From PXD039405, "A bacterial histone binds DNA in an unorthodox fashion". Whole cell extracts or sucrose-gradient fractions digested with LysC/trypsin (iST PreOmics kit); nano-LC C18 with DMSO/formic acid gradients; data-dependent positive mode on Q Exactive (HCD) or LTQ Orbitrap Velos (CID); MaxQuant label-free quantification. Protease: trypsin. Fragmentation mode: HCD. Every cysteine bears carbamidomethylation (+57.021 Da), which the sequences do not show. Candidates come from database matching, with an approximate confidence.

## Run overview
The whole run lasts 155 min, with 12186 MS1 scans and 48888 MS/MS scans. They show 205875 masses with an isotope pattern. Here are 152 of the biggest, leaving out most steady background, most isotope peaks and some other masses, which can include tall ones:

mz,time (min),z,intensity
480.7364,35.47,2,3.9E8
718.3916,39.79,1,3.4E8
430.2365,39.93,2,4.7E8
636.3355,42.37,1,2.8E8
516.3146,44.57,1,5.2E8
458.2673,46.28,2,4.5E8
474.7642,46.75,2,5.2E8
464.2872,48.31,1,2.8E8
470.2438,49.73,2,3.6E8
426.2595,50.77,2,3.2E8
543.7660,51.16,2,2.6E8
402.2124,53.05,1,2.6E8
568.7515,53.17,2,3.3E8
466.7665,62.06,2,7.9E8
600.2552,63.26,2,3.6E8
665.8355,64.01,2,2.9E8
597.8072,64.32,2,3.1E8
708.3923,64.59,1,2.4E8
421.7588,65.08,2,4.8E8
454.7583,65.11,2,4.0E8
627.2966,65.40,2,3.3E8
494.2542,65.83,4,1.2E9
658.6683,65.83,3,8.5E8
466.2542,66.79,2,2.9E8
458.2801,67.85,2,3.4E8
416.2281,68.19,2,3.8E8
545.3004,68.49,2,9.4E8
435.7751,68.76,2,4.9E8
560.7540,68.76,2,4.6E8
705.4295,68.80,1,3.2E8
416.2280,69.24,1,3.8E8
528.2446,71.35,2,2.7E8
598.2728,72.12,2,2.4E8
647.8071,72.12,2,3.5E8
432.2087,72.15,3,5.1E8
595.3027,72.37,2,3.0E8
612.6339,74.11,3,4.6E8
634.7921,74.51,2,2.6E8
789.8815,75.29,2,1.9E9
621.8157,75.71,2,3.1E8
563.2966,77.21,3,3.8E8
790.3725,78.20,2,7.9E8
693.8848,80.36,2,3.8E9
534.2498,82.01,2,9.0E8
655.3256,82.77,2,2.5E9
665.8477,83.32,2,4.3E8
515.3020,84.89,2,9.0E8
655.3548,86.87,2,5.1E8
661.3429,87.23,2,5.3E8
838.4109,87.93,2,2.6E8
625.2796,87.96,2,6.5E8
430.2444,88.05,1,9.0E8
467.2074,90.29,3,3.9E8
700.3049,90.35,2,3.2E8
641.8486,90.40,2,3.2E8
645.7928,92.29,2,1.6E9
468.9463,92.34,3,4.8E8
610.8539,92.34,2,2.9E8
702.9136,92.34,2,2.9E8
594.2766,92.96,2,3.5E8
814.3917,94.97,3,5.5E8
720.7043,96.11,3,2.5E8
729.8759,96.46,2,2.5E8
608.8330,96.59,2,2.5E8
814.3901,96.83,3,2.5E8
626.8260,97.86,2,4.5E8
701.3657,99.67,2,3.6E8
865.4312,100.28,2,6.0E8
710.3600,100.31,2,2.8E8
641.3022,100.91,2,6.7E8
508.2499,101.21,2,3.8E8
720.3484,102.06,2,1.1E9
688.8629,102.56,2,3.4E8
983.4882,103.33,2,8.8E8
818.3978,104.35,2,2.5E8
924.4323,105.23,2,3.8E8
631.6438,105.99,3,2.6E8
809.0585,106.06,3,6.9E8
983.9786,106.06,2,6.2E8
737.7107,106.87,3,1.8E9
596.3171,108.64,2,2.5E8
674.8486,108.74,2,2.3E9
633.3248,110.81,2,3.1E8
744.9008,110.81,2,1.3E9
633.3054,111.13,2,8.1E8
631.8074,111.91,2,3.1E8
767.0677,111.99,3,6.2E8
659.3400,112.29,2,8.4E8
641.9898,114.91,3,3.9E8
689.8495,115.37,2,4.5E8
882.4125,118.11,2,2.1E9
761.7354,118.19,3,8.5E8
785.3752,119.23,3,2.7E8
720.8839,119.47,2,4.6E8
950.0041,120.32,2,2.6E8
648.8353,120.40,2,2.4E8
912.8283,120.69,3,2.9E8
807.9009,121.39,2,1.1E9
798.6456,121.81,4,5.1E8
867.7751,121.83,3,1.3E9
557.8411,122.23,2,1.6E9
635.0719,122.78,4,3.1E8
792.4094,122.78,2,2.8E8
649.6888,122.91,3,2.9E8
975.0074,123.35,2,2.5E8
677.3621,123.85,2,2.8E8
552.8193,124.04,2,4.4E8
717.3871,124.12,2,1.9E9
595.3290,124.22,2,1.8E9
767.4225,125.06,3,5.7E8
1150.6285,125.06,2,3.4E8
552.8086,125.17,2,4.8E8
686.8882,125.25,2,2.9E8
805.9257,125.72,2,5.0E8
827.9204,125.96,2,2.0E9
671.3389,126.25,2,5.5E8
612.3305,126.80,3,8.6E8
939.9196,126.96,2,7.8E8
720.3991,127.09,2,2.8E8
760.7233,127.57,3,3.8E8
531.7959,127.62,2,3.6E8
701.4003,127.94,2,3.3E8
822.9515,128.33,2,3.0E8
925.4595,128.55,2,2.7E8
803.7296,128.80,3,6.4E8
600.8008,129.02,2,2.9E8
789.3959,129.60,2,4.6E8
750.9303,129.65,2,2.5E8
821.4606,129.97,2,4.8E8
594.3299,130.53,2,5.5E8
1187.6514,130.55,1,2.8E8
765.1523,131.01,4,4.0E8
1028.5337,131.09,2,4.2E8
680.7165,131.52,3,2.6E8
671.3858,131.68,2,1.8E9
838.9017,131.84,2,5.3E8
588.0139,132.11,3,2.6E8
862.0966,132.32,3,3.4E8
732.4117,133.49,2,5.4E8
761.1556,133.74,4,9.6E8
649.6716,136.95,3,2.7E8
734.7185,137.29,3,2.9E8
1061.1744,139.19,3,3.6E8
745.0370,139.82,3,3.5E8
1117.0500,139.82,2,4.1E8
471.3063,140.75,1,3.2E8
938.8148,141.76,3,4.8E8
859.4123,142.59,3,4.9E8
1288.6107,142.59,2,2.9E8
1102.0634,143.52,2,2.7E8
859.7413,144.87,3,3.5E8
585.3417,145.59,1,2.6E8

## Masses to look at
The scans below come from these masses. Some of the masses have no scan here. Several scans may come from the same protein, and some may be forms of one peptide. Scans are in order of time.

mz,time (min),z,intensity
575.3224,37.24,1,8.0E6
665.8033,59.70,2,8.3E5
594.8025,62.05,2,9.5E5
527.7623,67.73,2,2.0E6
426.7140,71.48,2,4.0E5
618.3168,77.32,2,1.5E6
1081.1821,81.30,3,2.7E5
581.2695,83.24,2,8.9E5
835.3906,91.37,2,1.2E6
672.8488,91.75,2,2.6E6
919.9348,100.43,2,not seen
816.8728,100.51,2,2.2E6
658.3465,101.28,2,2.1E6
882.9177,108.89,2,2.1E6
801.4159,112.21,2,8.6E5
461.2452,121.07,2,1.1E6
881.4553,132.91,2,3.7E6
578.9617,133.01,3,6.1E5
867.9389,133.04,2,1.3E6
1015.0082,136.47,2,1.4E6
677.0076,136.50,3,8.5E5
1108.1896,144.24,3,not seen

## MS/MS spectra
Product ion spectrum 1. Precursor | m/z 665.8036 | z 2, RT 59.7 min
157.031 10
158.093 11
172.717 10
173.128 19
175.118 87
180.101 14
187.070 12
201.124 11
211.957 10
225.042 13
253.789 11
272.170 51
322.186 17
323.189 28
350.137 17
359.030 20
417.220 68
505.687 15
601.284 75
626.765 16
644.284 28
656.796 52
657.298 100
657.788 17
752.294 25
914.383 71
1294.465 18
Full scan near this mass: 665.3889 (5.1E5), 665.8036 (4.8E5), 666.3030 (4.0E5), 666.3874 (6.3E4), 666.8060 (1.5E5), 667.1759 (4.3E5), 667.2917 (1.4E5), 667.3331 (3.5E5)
Marked peaks: none made
Top hit: no confident match

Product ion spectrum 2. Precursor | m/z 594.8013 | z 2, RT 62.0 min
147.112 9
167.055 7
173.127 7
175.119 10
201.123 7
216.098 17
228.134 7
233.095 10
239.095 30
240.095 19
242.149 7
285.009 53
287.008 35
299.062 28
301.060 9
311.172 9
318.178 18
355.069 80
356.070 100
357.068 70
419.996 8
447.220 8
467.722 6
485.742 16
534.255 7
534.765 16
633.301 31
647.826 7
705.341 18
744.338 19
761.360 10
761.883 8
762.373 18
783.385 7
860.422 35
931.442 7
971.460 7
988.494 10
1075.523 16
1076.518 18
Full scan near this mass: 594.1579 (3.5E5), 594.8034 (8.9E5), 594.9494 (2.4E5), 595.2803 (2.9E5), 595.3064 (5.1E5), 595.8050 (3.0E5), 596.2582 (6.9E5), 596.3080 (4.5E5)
Marked peaks:
y1: 147.112
y3: 318.178
y4: 447.220
y5: 633.301
y6: 761.360
y7: 860.422
y8: 988.494
y9: 1075.523
b2: 201.123
y6-NH3: 744.338
y8-NH3: 971.460
y8-H2O++: 485.742
b3-H2O: 311.172
a2: 173.127
y9 13C: 1076.518
Top hit: ISQVQWEGNK
Posterior probability: 0.99

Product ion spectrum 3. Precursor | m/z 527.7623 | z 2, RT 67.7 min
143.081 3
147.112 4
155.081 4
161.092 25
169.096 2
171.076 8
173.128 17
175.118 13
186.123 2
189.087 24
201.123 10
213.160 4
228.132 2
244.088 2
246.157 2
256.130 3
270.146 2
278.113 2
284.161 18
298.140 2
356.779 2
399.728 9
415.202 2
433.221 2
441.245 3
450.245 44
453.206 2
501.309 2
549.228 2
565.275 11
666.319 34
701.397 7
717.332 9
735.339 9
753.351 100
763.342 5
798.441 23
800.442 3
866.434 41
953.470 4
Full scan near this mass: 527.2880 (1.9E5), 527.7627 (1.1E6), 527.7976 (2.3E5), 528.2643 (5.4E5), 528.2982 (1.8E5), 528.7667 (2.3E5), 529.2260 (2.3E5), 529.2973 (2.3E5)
Marked peaks:
y1: 175.118
y2: 246.157
y4: 450.245
y5: 565.275
y6: 666.319
y7: 753.351
y8: 866.434
y9: 953.470
b2: 189.087
y4-NH3: 433.221
y7-H2O: 735.339
b2-H2O: 171.076
b3-H2O: 284.161
a2: 161.092
internal SL-CO: 173.128
internal SL: 201.123
Top hit: TSLSTDGFAR
Posterior probability: 0.99

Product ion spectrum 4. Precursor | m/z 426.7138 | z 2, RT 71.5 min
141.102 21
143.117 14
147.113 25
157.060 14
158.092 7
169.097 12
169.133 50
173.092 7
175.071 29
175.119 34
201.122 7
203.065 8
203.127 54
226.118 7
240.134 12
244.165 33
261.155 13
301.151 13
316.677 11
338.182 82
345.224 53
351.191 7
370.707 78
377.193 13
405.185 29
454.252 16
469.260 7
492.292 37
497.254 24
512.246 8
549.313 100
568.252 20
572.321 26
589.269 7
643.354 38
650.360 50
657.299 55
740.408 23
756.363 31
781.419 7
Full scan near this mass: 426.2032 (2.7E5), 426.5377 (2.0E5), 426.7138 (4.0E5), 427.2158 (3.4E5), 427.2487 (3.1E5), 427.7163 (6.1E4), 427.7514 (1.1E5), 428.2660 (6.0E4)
Marked peaks:
y1: 175.119
y3: 345.224
y4: 492.292
y5: 549.313
y6: 650.360
b2: 203.065
y1-NH3: 158.092
y6-H2O++: 316.677
a2: 175.071
Top hit: DSTGFGIR
Posterior probability: 0.99

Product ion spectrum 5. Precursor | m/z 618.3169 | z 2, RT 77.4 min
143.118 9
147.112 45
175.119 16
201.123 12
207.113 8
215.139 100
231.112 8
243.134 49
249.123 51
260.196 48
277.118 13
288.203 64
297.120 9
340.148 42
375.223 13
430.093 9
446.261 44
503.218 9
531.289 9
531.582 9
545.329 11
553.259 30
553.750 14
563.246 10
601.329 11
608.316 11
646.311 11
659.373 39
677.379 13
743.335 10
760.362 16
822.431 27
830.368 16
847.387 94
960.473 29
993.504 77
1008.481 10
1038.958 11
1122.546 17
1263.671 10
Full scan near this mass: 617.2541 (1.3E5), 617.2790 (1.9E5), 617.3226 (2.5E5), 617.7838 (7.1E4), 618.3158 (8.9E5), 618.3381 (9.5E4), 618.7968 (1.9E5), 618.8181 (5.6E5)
Marked peaks:
y1: 147.112
y2: 260.196
y3: 375.223
y4: 446.261
y5: 545.329
y6: 659.373
y7: 822.431
y9: 993.504
y10: 1122.546
b2: 243.134
y10-NH3++: 553.259
a2: 215.139
Top hit: LEGNYNVADIK
Posterior probability: 0.99

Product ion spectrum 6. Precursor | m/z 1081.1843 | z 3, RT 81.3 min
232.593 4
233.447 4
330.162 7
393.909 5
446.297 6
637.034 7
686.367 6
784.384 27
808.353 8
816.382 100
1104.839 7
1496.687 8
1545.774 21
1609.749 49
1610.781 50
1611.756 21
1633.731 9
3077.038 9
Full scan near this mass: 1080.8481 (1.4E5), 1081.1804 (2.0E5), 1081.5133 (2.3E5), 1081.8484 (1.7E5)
Marked peaks: none made
Top hit: unidentified

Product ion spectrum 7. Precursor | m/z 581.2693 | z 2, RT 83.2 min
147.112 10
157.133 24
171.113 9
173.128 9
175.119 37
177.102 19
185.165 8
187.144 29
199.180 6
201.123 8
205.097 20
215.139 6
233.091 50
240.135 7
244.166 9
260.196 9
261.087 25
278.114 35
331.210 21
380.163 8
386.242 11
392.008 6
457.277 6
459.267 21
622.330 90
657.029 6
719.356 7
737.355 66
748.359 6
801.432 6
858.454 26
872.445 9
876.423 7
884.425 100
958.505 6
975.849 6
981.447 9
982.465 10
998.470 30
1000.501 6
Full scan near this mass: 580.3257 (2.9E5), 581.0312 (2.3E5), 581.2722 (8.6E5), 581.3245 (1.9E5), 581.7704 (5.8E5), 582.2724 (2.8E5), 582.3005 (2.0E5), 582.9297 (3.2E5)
Marked peaks:
y1: 175.119
y3: 331.210
y4: 459.267
y5: 622.330
y6: 737.355
y7: 884.425
y8: 998.470
b2: 278.114
y8-NH3: 981.447
b2-NH3: 261.087
Top hit: YNFDYQGVR
Posterior probability: 0.99

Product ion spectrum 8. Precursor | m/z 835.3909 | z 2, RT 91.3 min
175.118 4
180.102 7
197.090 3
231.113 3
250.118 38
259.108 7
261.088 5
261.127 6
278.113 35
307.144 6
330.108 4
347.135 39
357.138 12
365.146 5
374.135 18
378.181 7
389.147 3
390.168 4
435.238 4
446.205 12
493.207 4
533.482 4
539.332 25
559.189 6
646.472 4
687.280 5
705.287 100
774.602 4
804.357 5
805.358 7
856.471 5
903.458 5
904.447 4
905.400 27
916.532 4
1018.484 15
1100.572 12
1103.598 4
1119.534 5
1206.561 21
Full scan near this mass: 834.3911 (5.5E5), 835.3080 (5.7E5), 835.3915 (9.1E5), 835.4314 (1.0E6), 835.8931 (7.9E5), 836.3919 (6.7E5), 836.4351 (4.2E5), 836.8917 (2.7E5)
Marked peaks:
y2: 307.144
y3: 378.181
y4: 493.207
y6: 705.287
y7: 804.357
y8: 905.400
y9: 1018.484
y10: 1119.534
y11: 1206.561
b2: 278.113
b3: 365.146
y6-H2O: 687.280
b2-NH3: 261.088
b3-H2O: 347.135
b4-H2O: 446.205
a2: 250.118
Top hit: NYSVSTITVPDDACK
Posterior probability: 0.99

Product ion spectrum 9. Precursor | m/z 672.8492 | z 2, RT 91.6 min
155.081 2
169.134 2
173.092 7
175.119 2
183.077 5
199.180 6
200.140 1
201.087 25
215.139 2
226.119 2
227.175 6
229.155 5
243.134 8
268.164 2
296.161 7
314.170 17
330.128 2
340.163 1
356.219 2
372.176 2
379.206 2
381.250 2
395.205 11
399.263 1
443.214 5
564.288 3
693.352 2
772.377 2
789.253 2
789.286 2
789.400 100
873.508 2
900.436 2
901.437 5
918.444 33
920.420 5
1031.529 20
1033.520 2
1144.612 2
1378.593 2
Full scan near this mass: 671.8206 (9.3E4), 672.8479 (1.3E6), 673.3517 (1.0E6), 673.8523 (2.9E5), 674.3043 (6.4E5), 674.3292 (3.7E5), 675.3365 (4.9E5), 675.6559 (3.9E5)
Marked peaks:
y1: 175.119
y3: 379.206
y5: 564.288
y7: 789.400
y7++: 395.205
y8: 918.444
y9: 1031.529
y10: 1144.612
b2: 201.087
b3: 314.170
y7-NH3: 772.377
y8-H2O: 900.436
b2-H2O: 183.077
b3-H2O: 296.161
a2: 173.092
internal LL-CO: 199.180
internal LE-CO: 215.139
internal PQ: 226.119
internal LL: 227.175
internal LE: 243.134
internal PQN: 340.163
internal LLE: 356.219
Top hit: EALLEPQNAGFR
Posterior probability: 0.99

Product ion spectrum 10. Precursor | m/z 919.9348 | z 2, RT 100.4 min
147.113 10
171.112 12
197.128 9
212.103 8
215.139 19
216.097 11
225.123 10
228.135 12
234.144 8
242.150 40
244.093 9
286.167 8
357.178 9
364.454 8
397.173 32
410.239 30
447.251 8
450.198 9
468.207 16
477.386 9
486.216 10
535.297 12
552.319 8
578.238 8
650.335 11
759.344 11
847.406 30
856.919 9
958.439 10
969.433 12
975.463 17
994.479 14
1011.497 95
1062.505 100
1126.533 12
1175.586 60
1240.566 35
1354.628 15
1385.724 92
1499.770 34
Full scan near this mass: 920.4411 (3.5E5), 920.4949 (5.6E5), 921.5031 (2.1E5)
Marked peaks:
y1: 147.113
y2: 234.144
y6: 650.335
y9: 1011.497
y10: 1126.533
y11: 1240.566
b5: 486.216
y9-NH3: 994.479
b2-H2O: 225.123
b4-H2O: 397.173
b5-H2O: 468.207
a2: 215.139
internal DGA: 244.093
internal IDGA: 357.178
Top hit: EIDGALNDPYTDSTLSK
Posterior probability: 0.90
Probably mixed in: IGAVNPILSQGNIDATEK, 2+, precursor 920.50. Ions: b2 171.112, b3 242.150, y10 1062.505, y11 1175.586, y13 1385.724, y14 1499.770

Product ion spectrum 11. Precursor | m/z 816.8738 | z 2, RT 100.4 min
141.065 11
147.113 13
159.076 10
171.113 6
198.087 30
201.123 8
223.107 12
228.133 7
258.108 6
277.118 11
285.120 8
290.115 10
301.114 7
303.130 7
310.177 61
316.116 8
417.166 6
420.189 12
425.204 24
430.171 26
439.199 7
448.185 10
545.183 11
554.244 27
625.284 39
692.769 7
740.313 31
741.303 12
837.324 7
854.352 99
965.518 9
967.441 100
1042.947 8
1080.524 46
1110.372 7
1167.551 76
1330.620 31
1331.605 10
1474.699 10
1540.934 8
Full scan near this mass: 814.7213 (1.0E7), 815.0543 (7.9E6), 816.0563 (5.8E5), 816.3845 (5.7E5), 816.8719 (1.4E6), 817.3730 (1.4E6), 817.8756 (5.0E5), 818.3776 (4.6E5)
Marked peaks:
y1: 147.113
y2: 310.177
y3: 425.204
y4: 554.244
y5: 625.284
y6: 740.313
y7: 854.352
y8: 967.441
y9: 1080.524
y10: 1167.551
y11: 1330.620
b2: 159.076
b4: 303.130
y7-NH3: 837.324
b2-H2O: 141.065
b3-H2O: 198.087
b4-H2O: 285.120
b5-H2O: 448.185
internal SL: 201.123
internal LN: 228.133
internal NDA: 301.114
internal DAE: 316.116
Top hit: GTGSYSLLNDAEDYK
Posterior probability: 0.99

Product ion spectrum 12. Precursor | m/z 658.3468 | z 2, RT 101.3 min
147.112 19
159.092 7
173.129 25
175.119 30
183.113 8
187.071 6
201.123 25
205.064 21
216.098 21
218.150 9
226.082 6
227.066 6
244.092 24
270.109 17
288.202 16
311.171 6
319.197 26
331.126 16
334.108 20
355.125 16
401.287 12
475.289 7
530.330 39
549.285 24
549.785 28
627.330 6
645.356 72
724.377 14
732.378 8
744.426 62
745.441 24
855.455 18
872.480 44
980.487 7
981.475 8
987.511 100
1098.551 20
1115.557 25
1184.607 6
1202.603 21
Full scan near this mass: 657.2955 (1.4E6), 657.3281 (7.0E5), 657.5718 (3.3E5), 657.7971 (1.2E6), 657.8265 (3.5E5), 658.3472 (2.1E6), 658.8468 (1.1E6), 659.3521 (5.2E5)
Marked peaks:
y1: 175.119
y2: 288.202
y3: 401.287
y4: 530.330
y5: 645.356
y6: 744.426
y7: 872.480
y8: 987.511
y10: 1202.603
b2: 201.123
y7-NH3: 855.455
y9-NH3: 1098.551
y9-H2O++: 549.285
b2-H2O: 183.113
b3-H2O: 311.171
a2: 173.129
internal SQ: 216.098
internal QD: 244.092
internal SQD: 331.126
y9-H2O++ 13C: 549.785
Top hit: LSQDQVDEILR
Posterior probability: 0.99

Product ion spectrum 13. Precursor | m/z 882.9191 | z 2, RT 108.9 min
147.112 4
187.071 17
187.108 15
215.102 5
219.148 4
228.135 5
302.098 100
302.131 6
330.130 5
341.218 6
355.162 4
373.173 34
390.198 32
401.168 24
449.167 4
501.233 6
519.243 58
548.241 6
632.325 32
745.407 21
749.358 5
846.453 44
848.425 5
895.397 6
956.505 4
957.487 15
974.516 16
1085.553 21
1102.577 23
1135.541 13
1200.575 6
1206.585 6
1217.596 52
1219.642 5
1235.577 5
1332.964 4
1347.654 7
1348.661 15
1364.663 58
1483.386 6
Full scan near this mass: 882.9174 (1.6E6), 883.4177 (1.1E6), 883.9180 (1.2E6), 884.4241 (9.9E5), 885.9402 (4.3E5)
Marked peaks:
y1: 147.112
y4: 390.198
y5: 519.243
y6: 632.325
y7: 745.407
y8: 846.453
y9: 974.516
y10: 1102.577
y11: 1217.596
y12: 1364.663
b2: 187.071
b3: 302.098
b4: 401.168
b5: 548.241
y4-NH3: 373.173
y5-H2O: 501.233
y9-H2O: 956.505
y9-NH3: 957.487
y10-NH3: 1085.553
y11-NH3: 1200.575
y12-NH3: 1347.654
internal DV-CO: 187.108
internal DV: 215.102
internal DDV: 330.130
Top hit: ADDVFDQQTLIEGGEK
Posterior probability: 0.99

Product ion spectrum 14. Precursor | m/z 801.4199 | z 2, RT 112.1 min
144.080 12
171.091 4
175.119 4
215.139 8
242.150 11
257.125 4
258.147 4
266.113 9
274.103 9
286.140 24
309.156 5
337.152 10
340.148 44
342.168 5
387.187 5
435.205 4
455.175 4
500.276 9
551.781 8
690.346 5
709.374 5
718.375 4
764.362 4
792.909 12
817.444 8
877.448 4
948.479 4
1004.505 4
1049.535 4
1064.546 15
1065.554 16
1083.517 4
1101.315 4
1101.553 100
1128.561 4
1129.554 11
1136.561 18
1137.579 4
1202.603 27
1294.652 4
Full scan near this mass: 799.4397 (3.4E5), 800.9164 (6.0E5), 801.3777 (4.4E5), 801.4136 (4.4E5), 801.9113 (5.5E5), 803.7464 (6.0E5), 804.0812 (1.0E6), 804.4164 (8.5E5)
Marked peaks:
y1: 175.119
y6: 690.346
y9: 1004.505
y10: 1101.553
y11: 1202.603
b3: 286.140
b5: 500.276
a3: 258.147
internal ESVA: 387.187
Top hit: GDLLTPSNLEESVAR selected as M+1
Posterior probability: 0.75

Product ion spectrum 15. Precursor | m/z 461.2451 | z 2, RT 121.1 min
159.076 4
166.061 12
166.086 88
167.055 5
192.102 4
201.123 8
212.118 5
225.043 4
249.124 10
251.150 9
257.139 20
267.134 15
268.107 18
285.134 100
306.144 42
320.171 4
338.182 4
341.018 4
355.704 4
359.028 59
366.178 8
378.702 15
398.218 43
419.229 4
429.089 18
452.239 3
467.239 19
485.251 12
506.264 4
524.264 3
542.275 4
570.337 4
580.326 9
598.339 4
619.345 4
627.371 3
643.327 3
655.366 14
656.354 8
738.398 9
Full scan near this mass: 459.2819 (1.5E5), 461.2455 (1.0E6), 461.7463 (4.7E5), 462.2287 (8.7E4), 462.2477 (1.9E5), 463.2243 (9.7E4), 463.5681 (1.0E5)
Marked peaks:
y1: 166.086
y2: 267.134
b2: 285.134
b3: 398.218
b4: 485.251
b5: 598.339
b7++: 378.702
y2-H2O: 249.124
y3-H2O: 306.144
y4-H2O: 419.229
y5-H2O: 506.264
y6-H2O: 619.345
b4-H2O: 467.239
b5-H2O: 580.326
b7-H2O: 738.398
a2: 257.139
a5: 570.337
precursor-H2O++: 452.239
internal GT: 159.076
internal LS: 201.123
internal HL: 251.150
internal HLS-H2O: 320.171
internal HLS: 338.182
Top hit: FHLSIGTF
Posterior probability: 0.99

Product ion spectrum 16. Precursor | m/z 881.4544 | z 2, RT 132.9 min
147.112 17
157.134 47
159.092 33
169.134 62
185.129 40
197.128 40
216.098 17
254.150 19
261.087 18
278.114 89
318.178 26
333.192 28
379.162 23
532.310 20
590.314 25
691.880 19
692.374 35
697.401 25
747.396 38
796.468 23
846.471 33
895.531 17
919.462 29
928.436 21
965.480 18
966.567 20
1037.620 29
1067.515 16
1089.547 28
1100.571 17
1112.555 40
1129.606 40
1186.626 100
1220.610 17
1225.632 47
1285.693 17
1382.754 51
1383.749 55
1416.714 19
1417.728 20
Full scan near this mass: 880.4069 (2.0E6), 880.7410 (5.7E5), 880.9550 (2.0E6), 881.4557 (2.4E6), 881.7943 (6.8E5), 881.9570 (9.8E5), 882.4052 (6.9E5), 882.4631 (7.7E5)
Marked peaks:
y1: 147.112
y2: 333.192
y4: 590.314
y7: 919.462
y9: 1129.606
y10: 1186.626
y11: 1285.693
y12: 1382.754
y12++: 691.880
b2: 278.114
b3: 379.162
b2-NH3: 261.087
internal PVG: 254.150
immonium W: 159.092
y12 13C: 1383.749
Top hit: YNTPVGPLSLEWAWK selected as M+1
Posterior probability: 0.99

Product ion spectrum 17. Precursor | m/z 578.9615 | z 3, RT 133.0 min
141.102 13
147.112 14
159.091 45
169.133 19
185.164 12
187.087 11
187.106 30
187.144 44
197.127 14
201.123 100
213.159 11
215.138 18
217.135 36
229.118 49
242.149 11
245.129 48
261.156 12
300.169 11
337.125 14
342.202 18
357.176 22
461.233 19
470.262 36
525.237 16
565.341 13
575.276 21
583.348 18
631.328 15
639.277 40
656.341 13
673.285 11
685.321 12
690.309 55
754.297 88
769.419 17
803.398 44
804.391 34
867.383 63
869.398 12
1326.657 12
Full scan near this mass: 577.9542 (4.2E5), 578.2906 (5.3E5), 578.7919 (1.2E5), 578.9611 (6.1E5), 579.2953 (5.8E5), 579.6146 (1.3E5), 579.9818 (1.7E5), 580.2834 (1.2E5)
Marked peaks:
y1: 147.112
y5: 525.237
y6: 639.277
y7: 754.297
y8: 867.383
b2: 242.149
b3: 357.176
b4: 470.262
b5: 583.348
b6: 769.419
y5-CH4SO: 461.233
y6-CH4SO: 575.276
b5-H2O: 565.341
internal IDI: 342.202
immonium W: 159.091
Top hit: QIDILWVIDNSGSM[+15.9949]K
Posterior probability: 0.99

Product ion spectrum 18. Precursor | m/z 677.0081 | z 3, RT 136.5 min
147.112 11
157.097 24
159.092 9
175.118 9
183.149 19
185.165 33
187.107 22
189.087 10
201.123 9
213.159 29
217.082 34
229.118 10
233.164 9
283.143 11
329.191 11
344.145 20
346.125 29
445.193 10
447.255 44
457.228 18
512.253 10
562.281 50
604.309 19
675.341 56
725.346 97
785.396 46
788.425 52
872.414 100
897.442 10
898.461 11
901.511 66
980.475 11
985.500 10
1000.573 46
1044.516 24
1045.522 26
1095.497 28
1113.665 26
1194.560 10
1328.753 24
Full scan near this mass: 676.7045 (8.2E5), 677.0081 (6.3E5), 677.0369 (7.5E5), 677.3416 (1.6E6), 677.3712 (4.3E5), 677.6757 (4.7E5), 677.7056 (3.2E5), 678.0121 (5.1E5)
Marked peaks:
y1: 147.112
y5: 447.255
y6: 562.281
y7: 725.346
y8: 872.414
y9: 985.500
b10: 1044.516
y4-NH3++: 187.107
internal PVWE: 512.253
immonium W: 159.092
b10 13C: 1045.522
Top hit: FPVWESLGGALFYDGGSVK
Posterior probability: 0.90

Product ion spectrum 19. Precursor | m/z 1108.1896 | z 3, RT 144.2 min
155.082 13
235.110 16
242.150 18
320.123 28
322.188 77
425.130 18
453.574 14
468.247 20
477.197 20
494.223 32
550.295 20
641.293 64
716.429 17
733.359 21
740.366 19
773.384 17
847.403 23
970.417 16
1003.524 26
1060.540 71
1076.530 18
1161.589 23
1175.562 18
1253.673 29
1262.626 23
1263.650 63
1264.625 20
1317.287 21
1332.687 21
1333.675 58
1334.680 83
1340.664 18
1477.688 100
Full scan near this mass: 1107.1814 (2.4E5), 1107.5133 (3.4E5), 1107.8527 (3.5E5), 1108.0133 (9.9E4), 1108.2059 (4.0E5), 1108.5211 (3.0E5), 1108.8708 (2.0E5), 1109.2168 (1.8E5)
Marked peaks:
y2: 322.188
y4: 550.295
y8: 1003.524
y9: 1060.540
y10: 1161.589
y11: 1262.626
y12: 1333.675
b3: 320.123
a2: 235.110
internal PYDT: 477.197
y12 13C: 1334.680
Top hit: DFGLDDSYPYDTLEQNIATTGPQLDLDFR selected as M+3
Posterior probability: 0.85

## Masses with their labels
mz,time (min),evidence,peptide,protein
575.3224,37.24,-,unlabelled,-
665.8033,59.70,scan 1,unlabelled,-
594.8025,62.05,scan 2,ISQVQWEGNK,Bacterial surface antigen (Q6MKB1)
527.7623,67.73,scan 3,TSLSTDGFAR,VWFA domain-containing protein (Q6MMY6)
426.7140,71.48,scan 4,DSTGFGIR,Bacterial surface antigen (Q6MKB1)
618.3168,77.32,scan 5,LEGNYNVADIK,Bacterial surface antigen (Q6MKB1)
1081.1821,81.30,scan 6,unlabelled,-
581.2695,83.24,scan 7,YNFDYQGVR,Bacterial surface antigen (Q6MKB1)
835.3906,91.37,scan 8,NYSVSTITVPDDACK,VWFA domain-containing protein (Q6MMY6)
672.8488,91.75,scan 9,EALLEPQNAGFR,VWFA domain-containing protein (Q6MMY6)
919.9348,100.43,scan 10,EIDGALNDPYTDSTLSK,Bacterial surface antigen (Q6MKB1)
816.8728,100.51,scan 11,GTGSYSLLNDAEDYK,VWFA domain-containing protein (Q6MMY6)
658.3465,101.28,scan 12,LSQDQVDEILR,Bacterial surface antigen (Q6MKB1)
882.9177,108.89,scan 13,ADDVFDQQTLIEGGEK,Bacterial surface antigen (Q6MKB1)
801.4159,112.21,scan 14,GDLLTPSNLEESVAR selected as M+1 (uncertain),"Bacterial surface antigen (Q6MKB1), if the peptide is right"
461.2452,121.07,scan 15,FHLSIGTF,Bacterial surface antigen (Q6MKB1)
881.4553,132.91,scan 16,YNTPVGPLSLEWAWK selected as M+1,Bacterial surface antigen (Q6MKB1)
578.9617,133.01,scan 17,QIDILWVIDNSGSM[+15.9949]K,VWFA domain-containing protein (Q6MMY6)
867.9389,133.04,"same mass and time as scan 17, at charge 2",QIDILWVIDNSGSM[+15.9949]K,VWFA domain-containing protein (Q6MMY6)
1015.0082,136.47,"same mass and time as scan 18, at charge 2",FPVWESLGGALFYDGGSVK,Bacterial surface antigen (Q6MKB1)
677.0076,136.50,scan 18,FPVWESLGGALFYDGGSVK,Bacterial surface antigen (Q6MKB1)
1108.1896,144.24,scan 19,DFGLDDSYPYDTLEQNIATTGPQLDLDFR selected as M+3,Bacterial surface antigen (Q6MKB1)

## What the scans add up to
- Scans 2, 4, 5, 7, 10, 12, 13, 15, 16, 18 and 19: 11 peptides of Bacterial surface antigen (Bd2495, Q6MKB1). These scans cover residues 53-63, 95-104, 119-134, 194-210, 255-263, 618-628, 700-728, 858-876, 888-910 and 922-929 of its 929 residues. Scan 14 may belong here too.
- Scans 3, 8, 9, 11 and 17: 5 peptides of VWFA domain-containing protein (Bd1483, Q6MMY6). These scans cover residues 25-39, 48-62, 163-174 and 225-249 of its 353 residues.